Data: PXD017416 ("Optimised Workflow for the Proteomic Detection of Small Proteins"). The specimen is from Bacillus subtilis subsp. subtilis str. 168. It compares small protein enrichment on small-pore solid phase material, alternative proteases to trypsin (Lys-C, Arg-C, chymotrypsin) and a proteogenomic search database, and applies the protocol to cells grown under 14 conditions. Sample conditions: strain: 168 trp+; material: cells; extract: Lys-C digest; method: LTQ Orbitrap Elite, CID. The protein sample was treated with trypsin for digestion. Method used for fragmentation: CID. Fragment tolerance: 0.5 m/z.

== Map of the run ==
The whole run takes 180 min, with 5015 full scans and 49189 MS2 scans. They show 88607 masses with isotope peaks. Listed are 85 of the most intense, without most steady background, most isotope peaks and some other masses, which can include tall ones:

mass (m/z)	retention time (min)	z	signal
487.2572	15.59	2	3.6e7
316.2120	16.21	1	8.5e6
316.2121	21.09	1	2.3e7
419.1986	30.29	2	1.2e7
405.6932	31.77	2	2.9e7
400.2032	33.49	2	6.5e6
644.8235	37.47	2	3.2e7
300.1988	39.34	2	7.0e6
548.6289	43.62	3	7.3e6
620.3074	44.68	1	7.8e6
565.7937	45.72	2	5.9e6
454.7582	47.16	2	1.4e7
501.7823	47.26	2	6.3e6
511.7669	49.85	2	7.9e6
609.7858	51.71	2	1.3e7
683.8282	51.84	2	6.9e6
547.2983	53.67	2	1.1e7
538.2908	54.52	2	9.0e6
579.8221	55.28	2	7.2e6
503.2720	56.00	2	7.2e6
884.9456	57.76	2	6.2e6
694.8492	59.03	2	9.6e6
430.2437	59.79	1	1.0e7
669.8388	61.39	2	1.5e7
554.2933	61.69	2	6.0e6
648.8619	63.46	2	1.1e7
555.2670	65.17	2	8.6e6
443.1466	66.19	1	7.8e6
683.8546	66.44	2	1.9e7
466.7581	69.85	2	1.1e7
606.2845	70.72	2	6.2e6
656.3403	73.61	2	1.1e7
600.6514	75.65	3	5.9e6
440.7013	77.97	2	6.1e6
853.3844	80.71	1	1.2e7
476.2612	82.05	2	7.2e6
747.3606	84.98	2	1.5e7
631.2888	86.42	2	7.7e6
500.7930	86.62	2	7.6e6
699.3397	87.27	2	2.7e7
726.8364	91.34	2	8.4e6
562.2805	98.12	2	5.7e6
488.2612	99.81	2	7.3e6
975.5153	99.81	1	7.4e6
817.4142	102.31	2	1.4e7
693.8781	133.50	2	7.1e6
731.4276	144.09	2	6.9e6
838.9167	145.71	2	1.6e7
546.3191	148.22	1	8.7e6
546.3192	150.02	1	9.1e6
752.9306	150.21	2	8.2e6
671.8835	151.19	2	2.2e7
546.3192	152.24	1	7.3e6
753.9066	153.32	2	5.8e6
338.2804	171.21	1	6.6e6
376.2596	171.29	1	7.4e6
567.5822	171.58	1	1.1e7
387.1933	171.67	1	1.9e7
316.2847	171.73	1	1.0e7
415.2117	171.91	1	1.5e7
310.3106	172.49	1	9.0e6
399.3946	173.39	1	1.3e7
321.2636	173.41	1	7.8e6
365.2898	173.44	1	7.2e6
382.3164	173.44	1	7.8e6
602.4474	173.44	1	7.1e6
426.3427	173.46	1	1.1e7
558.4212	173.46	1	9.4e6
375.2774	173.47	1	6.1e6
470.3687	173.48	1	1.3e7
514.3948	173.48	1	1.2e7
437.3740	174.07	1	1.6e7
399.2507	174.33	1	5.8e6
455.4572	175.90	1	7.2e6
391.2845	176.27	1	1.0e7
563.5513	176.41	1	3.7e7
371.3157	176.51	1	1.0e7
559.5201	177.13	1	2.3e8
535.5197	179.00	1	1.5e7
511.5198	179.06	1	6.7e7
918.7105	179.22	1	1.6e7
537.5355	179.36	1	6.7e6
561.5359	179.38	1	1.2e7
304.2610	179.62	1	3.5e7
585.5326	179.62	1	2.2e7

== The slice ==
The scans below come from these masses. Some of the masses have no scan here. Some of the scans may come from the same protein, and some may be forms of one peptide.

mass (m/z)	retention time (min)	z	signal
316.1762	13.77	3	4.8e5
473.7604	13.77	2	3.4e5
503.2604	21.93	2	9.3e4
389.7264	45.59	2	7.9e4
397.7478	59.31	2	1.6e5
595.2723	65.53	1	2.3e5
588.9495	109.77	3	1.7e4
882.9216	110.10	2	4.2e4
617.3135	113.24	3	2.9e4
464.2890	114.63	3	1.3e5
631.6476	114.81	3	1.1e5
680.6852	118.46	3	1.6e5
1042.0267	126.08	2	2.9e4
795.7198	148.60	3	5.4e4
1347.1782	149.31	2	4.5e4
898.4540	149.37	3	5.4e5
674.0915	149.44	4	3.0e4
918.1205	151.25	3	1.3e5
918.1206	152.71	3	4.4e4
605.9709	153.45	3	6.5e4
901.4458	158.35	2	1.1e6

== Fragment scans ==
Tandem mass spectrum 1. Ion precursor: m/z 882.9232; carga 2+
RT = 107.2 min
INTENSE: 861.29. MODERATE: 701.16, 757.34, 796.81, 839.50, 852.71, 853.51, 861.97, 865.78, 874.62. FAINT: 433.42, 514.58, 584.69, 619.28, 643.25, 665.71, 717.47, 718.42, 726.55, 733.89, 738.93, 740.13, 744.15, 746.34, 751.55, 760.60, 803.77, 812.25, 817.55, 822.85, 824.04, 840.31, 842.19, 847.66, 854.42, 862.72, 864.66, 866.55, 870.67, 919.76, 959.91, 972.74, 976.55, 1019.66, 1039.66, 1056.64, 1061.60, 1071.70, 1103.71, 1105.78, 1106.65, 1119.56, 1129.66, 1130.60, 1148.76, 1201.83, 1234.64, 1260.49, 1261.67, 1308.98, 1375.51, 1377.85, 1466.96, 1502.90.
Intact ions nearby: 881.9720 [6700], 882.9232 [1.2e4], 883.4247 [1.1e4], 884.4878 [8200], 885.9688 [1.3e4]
Shortlist: no confident match

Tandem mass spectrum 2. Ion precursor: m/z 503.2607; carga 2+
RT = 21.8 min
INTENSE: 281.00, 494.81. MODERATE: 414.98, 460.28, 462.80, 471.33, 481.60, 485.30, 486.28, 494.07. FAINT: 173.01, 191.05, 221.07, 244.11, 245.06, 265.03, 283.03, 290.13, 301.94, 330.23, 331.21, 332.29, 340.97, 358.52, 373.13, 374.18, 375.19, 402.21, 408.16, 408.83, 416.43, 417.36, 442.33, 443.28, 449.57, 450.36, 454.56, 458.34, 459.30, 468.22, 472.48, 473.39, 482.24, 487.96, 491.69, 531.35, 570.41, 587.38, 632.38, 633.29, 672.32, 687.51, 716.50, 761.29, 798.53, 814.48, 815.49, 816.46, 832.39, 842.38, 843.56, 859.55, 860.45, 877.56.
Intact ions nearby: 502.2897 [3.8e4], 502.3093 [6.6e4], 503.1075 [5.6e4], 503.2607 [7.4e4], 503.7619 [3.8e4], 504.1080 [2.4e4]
Shortlist: {"[+43.0058]-M[+15.9949]VEGRLNK": "75%"}
Annotated peaks: 587.38 -> y5+ | 716.50 -> y6+ | 815.49 -> y7+ | 408.16 -> y7++ | 191.05 -> b1+ | 632.38 -> b5+ | 859.55 -> b7+ | 570.41 -> y5-NH3+ | 458.34 -> b4-H2O+ | 494.07 -> precursor-H2O++ | 633.29 -> b5+ iso1 | 816.46 -> y7+ iso1 | 860.45 -> b7+ iso1

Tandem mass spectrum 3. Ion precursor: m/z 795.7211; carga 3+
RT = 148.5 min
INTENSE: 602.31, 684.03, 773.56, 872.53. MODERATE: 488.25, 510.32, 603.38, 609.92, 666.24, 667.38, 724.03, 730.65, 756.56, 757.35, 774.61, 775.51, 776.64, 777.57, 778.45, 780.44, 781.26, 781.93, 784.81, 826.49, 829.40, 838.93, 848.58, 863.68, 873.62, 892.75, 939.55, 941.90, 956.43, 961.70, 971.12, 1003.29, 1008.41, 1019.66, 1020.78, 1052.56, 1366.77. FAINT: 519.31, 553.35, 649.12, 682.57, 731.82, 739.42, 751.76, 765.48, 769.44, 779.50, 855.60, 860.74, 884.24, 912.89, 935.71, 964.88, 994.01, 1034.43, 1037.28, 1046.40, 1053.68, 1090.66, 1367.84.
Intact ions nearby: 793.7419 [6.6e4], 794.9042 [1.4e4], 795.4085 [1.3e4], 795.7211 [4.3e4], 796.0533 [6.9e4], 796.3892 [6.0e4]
Shortlist: {"FFEEIC[+57.0215]LLDQAFVK[+43.0058]NPDEK": "90%"}
Annotated peaks: 488.25 -> y4+ | 602.31 -> y5+ | 773.56 -> y6+ | 872.53 -> y7+ | 1019.66 -> y8+ | 1090.66 -> y9+ | 609.92 -> y10++ | 724.03 -> y12++ | 780.44 -> y13++ | 860.74 -> y14++ | 553.35 -> b4+ | 666.24 -> b5+ | 826.49 -> b6+ | 939.55 -> b7+ | 1052.56 -> b8+ | 1366.77 -> b11+ | 684.03 -> b11++ | 892.75 -> b14++ | 603.38 -> y5+ iso1 | 774.61 -> y6+ iso1 | 873.62 -> y7+ iso1 | 1053.68 -> b8+ iso1 | 1367.84 -> b11+ iso1

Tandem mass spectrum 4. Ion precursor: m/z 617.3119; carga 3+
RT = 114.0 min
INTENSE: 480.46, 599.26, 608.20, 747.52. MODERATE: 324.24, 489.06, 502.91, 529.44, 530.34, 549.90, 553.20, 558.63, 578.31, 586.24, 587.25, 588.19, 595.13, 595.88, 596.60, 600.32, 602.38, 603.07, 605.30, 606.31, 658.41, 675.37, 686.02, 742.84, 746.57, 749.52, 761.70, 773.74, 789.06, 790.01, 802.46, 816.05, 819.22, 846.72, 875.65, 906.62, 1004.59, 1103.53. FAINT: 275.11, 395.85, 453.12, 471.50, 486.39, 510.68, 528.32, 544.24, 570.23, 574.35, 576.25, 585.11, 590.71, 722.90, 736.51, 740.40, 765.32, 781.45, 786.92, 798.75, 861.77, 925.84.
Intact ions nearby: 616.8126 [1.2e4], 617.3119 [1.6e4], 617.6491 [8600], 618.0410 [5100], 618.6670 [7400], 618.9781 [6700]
Shortlist: {"RQENFAEEVMNQVKK": "99%"}
Annotated peaks: 747.52 -> y6+ | 846.72 -> y7+ | 553.20 -> y9++ | 528.32 -> b4+ | 746.57 -> b6+ | 875.65 -> b7+ | 1004.59 -> b8+ | 502.91 -> b8++ | 1103.53 -> b9+ | 658.41 -> b5-NH3+

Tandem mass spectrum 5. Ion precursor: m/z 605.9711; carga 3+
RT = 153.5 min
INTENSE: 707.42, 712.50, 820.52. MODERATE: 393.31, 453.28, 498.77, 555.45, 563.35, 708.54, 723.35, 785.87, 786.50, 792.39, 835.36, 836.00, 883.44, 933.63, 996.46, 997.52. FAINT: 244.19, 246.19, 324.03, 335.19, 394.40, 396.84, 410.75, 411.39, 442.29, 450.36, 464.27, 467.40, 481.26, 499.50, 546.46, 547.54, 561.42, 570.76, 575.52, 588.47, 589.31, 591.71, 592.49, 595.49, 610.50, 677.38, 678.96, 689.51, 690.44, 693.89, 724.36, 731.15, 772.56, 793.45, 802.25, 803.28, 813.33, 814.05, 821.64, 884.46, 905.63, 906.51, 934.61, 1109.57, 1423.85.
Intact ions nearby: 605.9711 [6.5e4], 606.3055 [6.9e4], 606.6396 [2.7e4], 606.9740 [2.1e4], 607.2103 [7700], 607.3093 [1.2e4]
Shortlist: {"[+57.0215]-FFEEIC[+57.0215]LLDQAFVK": "75%"}
Annotated peaks: 246.19 -> y2+ | 393.31 -> y3+ | 464.27 -> y4+ | 592.49 -> y5+ | 707.42 -> y6+ | 820.52 -> y7+ | 410.75 -> y7++ | 933.63 -> y8+ | 467.40 -> y8++ | 547.54 -> y9++ | 481.26 -> b3+ | 723.35 -> b5+ | 883.44 -> b6+ | 442.29 -> b6++ | 996.46 -> b7+ | 498.77 -> b7++ | 1109.57 -> b8+ | 555.45 -> b8++ | 1423.85 -> b11+ | 712.50 -> b11++ | 785.87 -> b12++ | 835.36 -> b13++ | 689.51 -> y6-H2O+ | 690.44 -> y6-NH3+ | 546.46 -> b8-H2O++ | 453.28 -> a3+ | 394.40 -> y3+ iso1 | 708.54 -> y6+ iso1 | 724.36 -> b5+ iso1 | 821.64 -> y7+ iso1 | 884.46 -> b6+ iso1 | 934.61 -> y8+ iso1 | 997.52 -> b7+ iso1

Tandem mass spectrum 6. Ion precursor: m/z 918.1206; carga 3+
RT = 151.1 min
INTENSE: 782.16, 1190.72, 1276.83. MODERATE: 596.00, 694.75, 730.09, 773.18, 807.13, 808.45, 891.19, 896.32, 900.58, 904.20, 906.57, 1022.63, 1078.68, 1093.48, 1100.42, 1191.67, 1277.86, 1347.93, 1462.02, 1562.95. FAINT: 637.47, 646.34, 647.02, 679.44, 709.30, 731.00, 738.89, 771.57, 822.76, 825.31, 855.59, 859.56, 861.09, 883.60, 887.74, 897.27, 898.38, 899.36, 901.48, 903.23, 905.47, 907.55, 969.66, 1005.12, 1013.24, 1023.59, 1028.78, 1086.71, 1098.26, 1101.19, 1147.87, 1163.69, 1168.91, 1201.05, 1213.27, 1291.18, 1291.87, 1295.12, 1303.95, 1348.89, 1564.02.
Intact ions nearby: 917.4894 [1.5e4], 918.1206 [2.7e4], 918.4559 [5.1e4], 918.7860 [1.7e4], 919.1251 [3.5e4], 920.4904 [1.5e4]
Shortlist: {"[+43.0058]-ELLNTLADHLLANTPADVEEAM[+15.9949]GQK": "55%"}
Annotated peaks: 679.44 -> y6+ | 808.45 -> y7+ | 1022.63 -> y9+ | 1093.48 -> y10+ | 1190.72 -> y11+ | 596.00 -> y11++ | 1291.87 -> y12+ | 646.34 -> y12++ | 738.89 -> y14++ | 861.09 -> y24+++ | 1163.69 -> b10+ | 1276.83 -> b11+ | 1347.93 -> b12+ | 1462.02 -> b13+ | 1562.95 -> b14+ | 782.16 -> b14++ | 1303.95 -> b24++ | 773.18 -> b14-H2O++ | 1028.78 -> b19-H2O++ | 1023.59 -> y9+ iso1 | 1191.67 -> y11+ iso1 | 1277.86 -> b11+ iso1 | 1348.89 -> b12+ iso1 | 1564.02 -> b14+ iso1

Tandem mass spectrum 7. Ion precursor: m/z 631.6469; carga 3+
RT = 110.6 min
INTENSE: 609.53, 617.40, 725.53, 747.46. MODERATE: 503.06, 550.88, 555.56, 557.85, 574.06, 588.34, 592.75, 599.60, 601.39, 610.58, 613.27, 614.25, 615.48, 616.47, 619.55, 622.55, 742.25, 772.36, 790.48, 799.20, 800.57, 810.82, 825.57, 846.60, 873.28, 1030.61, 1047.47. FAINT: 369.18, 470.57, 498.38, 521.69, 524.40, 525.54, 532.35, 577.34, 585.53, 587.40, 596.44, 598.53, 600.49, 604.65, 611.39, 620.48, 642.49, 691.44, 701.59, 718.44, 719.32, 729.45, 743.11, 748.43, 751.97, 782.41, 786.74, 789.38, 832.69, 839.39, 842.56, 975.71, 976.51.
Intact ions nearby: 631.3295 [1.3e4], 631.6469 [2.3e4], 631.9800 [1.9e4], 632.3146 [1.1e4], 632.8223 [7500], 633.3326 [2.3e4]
Shortlist: {"[+43.0058]-RQENFAEEVMNQVKK": "30%"}
Annotated peaks: 616.47 -> y5+ | 747.46 -> y6+ | 846.60 -> y7+ | 975.71 -> y8+ | 588.34 -> y10++ | 718.44 -> b5+ | 789.38 -> b6+ | 1047.47 -> b8+ | 524.40 -> b8++ | 574.06 -> b9++ | 729.45 -> y6-H2O+ | 772.36 -> b6-NH3+ | 748.43 -> y6+ iso1

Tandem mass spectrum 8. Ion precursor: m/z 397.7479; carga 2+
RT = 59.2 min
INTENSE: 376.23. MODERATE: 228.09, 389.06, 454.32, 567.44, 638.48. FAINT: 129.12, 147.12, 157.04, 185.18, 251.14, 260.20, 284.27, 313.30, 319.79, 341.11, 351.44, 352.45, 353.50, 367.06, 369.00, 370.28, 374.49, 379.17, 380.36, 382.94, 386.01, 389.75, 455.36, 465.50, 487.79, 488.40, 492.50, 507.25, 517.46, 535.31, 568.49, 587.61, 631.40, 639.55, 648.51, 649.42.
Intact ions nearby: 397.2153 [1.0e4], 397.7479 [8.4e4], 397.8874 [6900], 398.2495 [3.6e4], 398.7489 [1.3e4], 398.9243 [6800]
Shortlist: {"QVIIGHK": "95%"}
Annotated peaks: 147.12 -> y1+ | 454.32 -> y4+ | 567.44 -> y5+ | 228.09 -> b2+ | 129.12 -> y1-H2O+ | 389.06 -> precursor-H2O++ | 455.36 -> y4+ iso1 | 568.49 -> y5+ iso1

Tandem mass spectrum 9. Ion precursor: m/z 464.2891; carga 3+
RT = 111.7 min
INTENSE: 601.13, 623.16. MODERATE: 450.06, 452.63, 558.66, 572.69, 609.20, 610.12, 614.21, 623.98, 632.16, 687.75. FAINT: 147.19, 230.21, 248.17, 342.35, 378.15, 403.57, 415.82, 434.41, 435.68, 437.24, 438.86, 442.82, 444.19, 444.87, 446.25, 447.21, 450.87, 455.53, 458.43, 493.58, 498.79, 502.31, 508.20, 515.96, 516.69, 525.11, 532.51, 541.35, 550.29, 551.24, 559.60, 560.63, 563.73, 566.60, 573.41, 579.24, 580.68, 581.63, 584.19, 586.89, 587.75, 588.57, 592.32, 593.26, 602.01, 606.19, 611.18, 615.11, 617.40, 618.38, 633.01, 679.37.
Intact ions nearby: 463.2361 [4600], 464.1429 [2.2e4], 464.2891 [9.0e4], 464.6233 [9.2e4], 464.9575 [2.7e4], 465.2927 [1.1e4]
Shortlist: {"[+43.0058]-ITLRRFTVLTK": "70%"}
Annotated peaks: 147.19 -> y1+ | 248.17 -> y2+ | 342.35 -> b5++ | 515.96 -> b8++ | 572.69 -> b9++ | 623.16 -> b10++ | 558.66 -> y9-H2O++ or y9-NH3++ | 458.43 -> precursor-H2O+++

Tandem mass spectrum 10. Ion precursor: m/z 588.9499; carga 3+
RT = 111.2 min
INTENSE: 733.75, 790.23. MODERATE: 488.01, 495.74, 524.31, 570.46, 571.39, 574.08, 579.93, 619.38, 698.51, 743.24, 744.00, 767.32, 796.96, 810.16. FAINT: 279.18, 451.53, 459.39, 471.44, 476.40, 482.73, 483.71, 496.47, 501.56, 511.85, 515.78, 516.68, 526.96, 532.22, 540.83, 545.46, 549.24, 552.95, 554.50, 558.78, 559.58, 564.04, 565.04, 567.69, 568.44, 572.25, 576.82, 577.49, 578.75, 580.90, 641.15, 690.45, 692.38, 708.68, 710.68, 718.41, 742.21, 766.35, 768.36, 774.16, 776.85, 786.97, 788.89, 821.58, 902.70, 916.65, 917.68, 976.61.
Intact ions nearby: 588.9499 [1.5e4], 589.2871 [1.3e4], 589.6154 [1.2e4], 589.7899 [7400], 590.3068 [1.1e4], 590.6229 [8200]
Shortlist: {"[+43.0058]-RQENFAEEVMNQVK": "85%"}
Annotated peaks: 619.38 -> y5+ | 976.61 -> y8+ | 571.39 -> b4+ | 574.08 -> b9++ | 810.16 -> b13++ | 524.31 -> y9++ or b8++ | 718.41 -> y6+ or b5+ | 572.25 -> b4+ iso1

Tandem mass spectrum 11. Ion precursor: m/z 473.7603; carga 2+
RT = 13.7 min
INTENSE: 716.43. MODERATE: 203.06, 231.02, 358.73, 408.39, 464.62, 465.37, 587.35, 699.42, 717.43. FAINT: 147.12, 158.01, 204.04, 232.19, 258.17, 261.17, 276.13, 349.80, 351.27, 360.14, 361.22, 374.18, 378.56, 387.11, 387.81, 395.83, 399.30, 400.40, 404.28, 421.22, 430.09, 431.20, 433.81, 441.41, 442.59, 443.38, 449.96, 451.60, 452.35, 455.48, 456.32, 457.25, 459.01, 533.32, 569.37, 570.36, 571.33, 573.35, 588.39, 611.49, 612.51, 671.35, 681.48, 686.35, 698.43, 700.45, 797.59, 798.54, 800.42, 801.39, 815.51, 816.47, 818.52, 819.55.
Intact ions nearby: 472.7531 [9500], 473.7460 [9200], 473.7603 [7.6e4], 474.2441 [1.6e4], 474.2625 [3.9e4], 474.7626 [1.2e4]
Shortlist: {"MVEGRLNK": "99%"}
Annotated peaks: 147.12 -> y1+ | 261.17 -> y2+ | 374.18 -> y3+ | 587.35 -> y5+ | 716.43 -> y6+ | 358.73 -> y6++ | 815.51 -> y7+ | 408.39 -> y7++ | 231.02 -> b2+ | 360.14 -> b3+ | 573.35 -> b5+ | 686.35 -> b6+ | 800.42 -> b7+ | 569.37 -> y5-H2O+ | 570.36 -> y5-NH3+ | 698.43 -> y6-H2O+ | 699.42 -> y6-NH3+ | 798.54 -> y7-NH3+ | 203.06 -> a2+ | 464.62 -> precursor-H2O++ | 571.33 -> y5-NH3+ iso1 | 588.39 -> y5+ iso1 | 700.45 -> y6-NH3+ iso1 | 717.43 -> y6+ iso1 | 801.39 -> b7+ iso1 | 816.47 -> y7+ iso1

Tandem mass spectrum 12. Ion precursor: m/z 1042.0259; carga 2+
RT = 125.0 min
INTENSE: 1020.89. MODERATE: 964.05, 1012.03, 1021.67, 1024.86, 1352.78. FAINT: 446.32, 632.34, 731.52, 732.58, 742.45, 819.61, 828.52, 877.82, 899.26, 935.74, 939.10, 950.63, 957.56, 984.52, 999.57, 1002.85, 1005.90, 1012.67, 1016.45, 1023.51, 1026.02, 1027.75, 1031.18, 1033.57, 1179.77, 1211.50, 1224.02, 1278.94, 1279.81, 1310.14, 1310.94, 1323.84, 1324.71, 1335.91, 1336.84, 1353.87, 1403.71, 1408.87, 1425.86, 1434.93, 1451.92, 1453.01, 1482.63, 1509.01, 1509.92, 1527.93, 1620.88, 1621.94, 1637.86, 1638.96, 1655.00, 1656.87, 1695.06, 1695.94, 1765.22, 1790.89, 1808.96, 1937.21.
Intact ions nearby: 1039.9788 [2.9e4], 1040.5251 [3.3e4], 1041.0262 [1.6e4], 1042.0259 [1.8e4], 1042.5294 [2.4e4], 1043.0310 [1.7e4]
Shortlist: {"[+43.0058]-NATVQTFVRYEVGEGIEK": "65%"}
Annotated peaks: 446.32 -> y4+ | 632.34 -> y6+ | 731.52 -> y7+ | 1023.51 -> y9+ | 1179.77 -> y10+ | 1278.94 -> y11+ | 1425.86 -> y12+ | 1655.00 -> y14+ | 1224.02 -> b10+ | 1352.78 -> b11+ | 1451.92 -> b12+ | 1637.86 -> b14+ | 1695.06 -> b15+ | 1937.21 -> b17+ | 1408.87 -> y12-NH3+ | 1434.93 -> b12-NH3+ | 1620.88 -> b14-NH3+ | 1790.89 -> b16-NH3+ | 1324.71 -> a11+ | 1353.87 -> b11+ iso1 | 1453.01 -> b12+ iso1 | 1621.94 -> b14-NH3+ iso1 | 1695.94 -> b15+ iso1

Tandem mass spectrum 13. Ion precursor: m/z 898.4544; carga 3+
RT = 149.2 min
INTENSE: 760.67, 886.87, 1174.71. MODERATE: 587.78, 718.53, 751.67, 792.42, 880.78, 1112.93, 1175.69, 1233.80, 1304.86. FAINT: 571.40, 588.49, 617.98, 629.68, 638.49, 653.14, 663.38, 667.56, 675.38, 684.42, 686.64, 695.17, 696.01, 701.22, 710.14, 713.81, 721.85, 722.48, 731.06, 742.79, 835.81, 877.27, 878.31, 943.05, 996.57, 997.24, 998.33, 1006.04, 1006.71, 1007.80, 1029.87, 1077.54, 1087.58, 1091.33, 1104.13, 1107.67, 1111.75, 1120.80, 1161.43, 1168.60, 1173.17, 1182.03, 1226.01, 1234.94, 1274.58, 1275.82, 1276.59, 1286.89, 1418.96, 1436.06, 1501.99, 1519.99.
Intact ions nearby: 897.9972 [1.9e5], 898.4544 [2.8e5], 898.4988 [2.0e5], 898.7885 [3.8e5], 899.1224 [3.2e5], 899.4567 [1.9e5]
Shortlist: {"ELLNTLADHLLANTPADVEEAMGQK": "99%"}
Annotated peaks: 663.38 -> y6+ | 792.42 -> y7+ | 1006.71 -> y9+ | 1077.54 -> y10+ | 1174.71 -> y11+ | 587.78 -> y11++ | 638.49 -> y12++ | 731.06 -> y14++ | 1112.93 -> y21++ | 571.40 -> b5+ | 684.42 -> b6+ | 1120.80 -> b10+ | 1233.80 -> b11+ | 1304.86 -> b12+ | 653.14 -> b12++ | 1418.96 -> b13+ | 710.14 -> b13++ | 1519.99 -> b14+ | 760.67 -> b14++ | 1274.58 -> b24++ | 686.64 -> y13-H2O++ | 667.56 -> b6-NH3+ | 1286.89 -> b12-H2O+ | 1501.99 -> b14-H2O+ | 751.67 -> b14-H2O++ | 1175.69 -> y11+ iso1 | 1234.94 -> b11+ iso1

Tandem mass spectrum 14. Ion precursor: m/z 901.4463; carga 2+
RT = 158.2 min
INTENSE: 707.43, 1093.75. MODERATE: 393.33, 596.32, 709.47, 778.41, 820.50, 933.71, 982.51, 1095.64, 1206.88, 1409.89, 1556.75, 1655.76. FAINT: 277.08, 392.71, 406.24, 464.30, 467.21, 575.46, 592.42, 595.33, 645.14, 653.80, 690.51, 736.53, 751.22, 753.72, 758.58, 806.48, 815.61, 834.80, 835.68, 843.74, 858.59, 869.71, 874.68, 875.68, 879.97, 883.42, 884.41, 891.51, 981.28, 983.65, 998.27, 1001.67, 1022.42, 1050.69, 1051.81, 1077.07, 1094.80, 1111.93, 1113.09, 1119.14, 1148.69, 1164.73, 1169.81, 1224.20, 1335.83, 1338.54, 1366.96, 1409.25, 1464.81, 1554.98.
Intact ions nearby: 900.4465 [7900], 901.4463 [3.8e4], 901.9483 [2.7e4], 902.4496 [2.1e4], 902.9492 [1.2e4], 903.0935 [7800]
Shortlist: {"[+43.0058]-FFEEIC[+57.0215]LLDQAFVK": "90%"}
Annotated peaks: 393.33 -> y3+ | 464.30 -> y4+ | 592.42 -> y5+ | 707.43 -> y6+ | 820.50 -> y7+ | 933.71 -> y8+ | 1093.75 -> y9+ | 1206.88 -> y10+ | 1335.83 -> y11+ | 1464.81 -> y12+ | 806.48 -> y13++ | 467.21 -> b3+ | 596.32 -> b4+ | 709.47 -> b5+ | 982.51 -> b7+ | 1095.64 -> b8+ | 1338.54 -> b10+ | 1409.89 -> b11+ | 1556.75 -> b12+ | 1655.76 -> b13+ | 575.46 -> y5-NH3+ | 690.51 -> y6-NH3+ | 983.65 -> b7+ iso1 | 1094.80 -> y9+ iso1

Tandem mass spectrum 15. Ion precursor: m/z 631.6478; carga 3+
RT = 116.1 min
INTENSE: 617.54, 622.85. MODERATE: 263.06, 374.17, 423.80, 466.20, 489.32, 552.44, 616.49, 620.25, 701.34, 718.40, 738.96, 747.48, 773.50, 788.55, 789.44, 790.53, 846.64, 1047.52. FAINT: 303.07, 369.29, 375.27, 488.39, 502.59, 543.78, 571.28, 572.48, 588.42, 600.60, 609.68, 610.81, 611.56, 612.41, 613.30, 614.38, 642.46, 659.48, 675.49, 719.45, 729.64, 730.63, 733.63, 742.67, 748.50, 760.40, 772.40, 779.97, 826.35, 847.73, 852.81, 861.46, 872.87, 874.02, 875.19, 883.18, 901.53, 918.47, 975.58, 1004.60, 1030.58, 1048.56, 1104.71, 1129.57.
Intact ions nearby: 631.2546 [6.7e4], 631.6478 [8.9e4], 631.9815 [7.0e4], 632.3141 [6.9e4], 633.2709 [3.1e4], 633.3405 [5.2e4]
Relative to scan 4, the neutral mass is about 43.01 Da heavier. Recurring here: scan 4's y6+ and y7+. Moved by the same mass: scan 4's b4+ to 571.28, b7+ to 918.47, b8+ to 1047.52.
Shortlist: {"[+43.0058]-RQENFAEEVMNQVKK": "80%"}
Annotated peaks: 616.49 -> y5+ | 747.48 -> y6+ | 846.64 -> y7+ | 423.80 -> y7++ | 975.58 -> y8+ | 488.39 -> y8++ | 1104.71 -> y9+ | 588.42 -> y10++ | 571.28 -> b4+ | 718.40 -> b5+ | 918.47 -> b7+ | 1047.52 -> b8+ | 760.40 -> b12++ | 874.02 -> b14++ | 729.64 -> y6-H2O+ | 543.78 -> y9-H2O++ | 701.34 -> b5-NH3+ | 772.40 -> b6-NH3+ | 719.45 -> b5+ iso1 | 748.50 -> y6+ iso1 | 1048.56 -> b8+ iso1

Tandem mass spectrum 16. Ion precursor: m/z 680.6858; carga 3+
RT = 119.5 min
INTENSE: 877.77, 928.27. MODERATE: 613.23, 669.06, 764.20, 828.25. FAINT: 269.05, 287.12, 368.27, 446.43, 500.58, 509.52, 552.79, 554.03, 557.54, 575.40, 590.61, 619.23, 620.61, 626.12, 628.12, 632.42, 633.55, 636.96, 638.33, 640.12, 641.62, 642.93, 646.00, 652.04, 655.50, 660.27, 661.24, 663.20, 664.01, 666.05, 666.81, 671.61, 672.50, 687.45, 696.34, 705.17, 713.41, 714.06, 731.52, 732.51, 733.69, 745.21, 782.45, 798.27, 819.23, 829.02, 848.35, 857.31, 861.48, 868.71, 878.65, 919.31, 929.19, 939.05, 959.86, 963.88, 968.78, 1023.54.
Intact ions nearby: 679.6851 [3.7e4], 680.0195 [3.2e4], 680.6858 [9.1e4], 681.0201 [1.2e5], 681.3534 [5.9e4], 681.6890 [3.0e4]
Shortlist: {"NATVQTFVRYEVGEGIEK": "99%"}
Annotated peaks: 575.40 -> y5+ | 632.42 -> y6+ | 731.52 -> y7+ | 1023.54 -> y9+ | 764.20 -> y13++ | 828.25 -> y14++ | 877.77 -> y15++ | 928.27 -> y16++ | 287.12 -> b3+ | 861.48 -> b8+ | 655.50 -> b11++ | 613.23 -> y16-H2O+++ | 590.61 -> y10++ or b10++ | 919.31 -> y16-H2O++ or y16-NH3++ | 633.55 -> y6+ iso1 | 732.51 -> y7+ iso1

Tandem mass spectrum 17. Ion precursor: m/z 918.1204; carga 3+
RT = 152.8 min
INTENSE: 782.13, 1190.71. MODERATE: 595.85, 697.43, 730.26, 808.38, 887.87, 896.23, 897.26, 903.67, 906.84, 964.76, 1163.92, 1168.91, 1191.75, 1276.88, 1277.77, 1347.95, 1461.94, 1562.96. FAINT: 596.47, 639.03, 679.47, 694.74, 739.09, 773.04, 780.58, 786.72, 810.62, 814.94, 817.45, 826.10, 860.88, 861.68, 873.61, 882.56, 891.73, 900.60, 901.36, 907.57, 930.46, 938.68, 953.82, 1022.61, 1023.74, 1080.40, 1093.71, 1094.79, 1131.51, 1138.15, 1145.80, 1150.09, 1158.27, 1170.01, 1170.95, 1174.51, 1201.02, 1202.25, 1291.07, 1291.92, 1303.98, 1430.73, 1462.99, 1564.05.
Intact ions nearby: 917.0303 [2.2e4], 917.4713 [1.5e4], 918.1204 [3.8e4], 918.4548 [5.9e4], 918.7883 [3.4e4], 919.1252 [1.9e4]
Shortlist: {"[+43.0058]-ELLNTLADHLLANTPADVEEAM[+15.9949]GQK": "70%"}
Annotated peaks: 679.47 -> y6+ | 808.38 -> y7+ | 907.57 -> y8+ | 1022.61 -> y9+ | 1093.71 -> y10+ | 1190.71 -> y11+ | 739.09 -> y14++ | 1291.07 -> y24++ | 1276.88 -> b11+ | 639.03 -> b11++ | 1347.95 -> b12+ | 1461.94 -> b13+ | 1562.96 -> b14+ | 782.13 -> b14++ | 1303.98 -> b24++ | 786.72 -> y15-H2O++ | 596.47 -> b5-H2O+ | 780.58 -> b7-H2O+ | 773.04 -> b14-H2O++ | 1202.25 -> b22-H2O++ | 1023.74 -> y9+ iso1 | 1094.79 -> y10+ iso1 | 1191.75 -> y11+ iso1 | 1277.77 -> b11+ iso1 | 1462.99 -> b13+ iso1 | 1564.05 -> b14+ iso1

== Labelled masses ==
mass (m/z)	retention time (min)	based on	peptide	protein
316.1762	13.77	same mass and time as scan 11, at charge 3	MVEGRLNK	tsf
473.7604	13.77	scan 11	MVEGRLNK	tsf
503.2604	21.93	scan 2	[+43.0058]-M[+15.9949]VEGRLNK (uncertain)	tsf, if the peptide is right
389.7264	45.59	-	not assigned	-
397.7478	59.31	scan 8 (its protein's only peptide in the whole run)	QVIIGHK	Uncharacterized protein (A0A8I1WFM7) (rests on one peptide)
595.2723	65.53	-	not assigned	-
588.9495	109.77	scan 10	[+43.0058]-RQENFAEEVMNQVK	tsf
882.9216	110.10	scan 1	not assigned	-
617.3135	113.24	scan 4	RQENFAEEVMNQVKK	tsf
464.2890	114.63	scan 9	[+43.0058]-ITLRRFTVLTK (uncertain)	tsf, if the peptide is right
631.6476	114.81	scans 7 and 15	[+43.0058]-RQENFAEEVMNQVKK (uncertain)	tsf, if the peptide is right
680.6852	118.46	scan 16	NATVQTFVRYEVGEGIEK	tsf
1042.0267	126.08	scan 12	[+43.0058]-NATVQTFVRYEVGEGIEK (uncertain)	tsf, if the peptide is right
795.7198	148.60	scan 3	FFEEIC[+57.0215]LLDQAFVK[+43.0058]NPDEK	tsf
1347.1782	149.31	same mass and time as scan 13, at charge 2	ELLNTLADHLLANTPADVEEAMGQK	tsf
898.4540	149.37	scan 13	ELLNTLADHLLANTPADVEEAMGQK	tsf
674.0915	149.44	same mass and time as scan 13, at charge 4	ELLNTLADHLLANTPADVEEAMGQK	tsf
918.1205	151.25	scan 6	[+43.0058]-ELLNTLADHLLANTPADVEEAM[+15.9949]GQK (uncertain)	tsf, if the peptide is right
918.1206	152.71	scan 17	[+43.0058]-ELLNTLADHLLANTPADVEEAM[+15.9949]GQK (uncertain)	tsf, if the peptide is right
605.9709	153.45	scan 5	[+57.0215]-FFEEIC[+57.0215]LLDQAFVK (uncertain)	tsf, if the peptide is right
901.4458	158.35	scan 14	[+43.0058]-FFEEIC[+57.0215]LLDQAFVK	tsf

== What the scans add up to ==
- Scans 3, 4, 10, 11, 13, 14 and 16: 7 peptides of Elongation factor Ts (tsf, P80700). These scans cover residues 90-114, 226-252 and 261-293 of its 293 residues. Scans 2, 5, 6, 7, 9, 12, 15 and 17 may belong here too.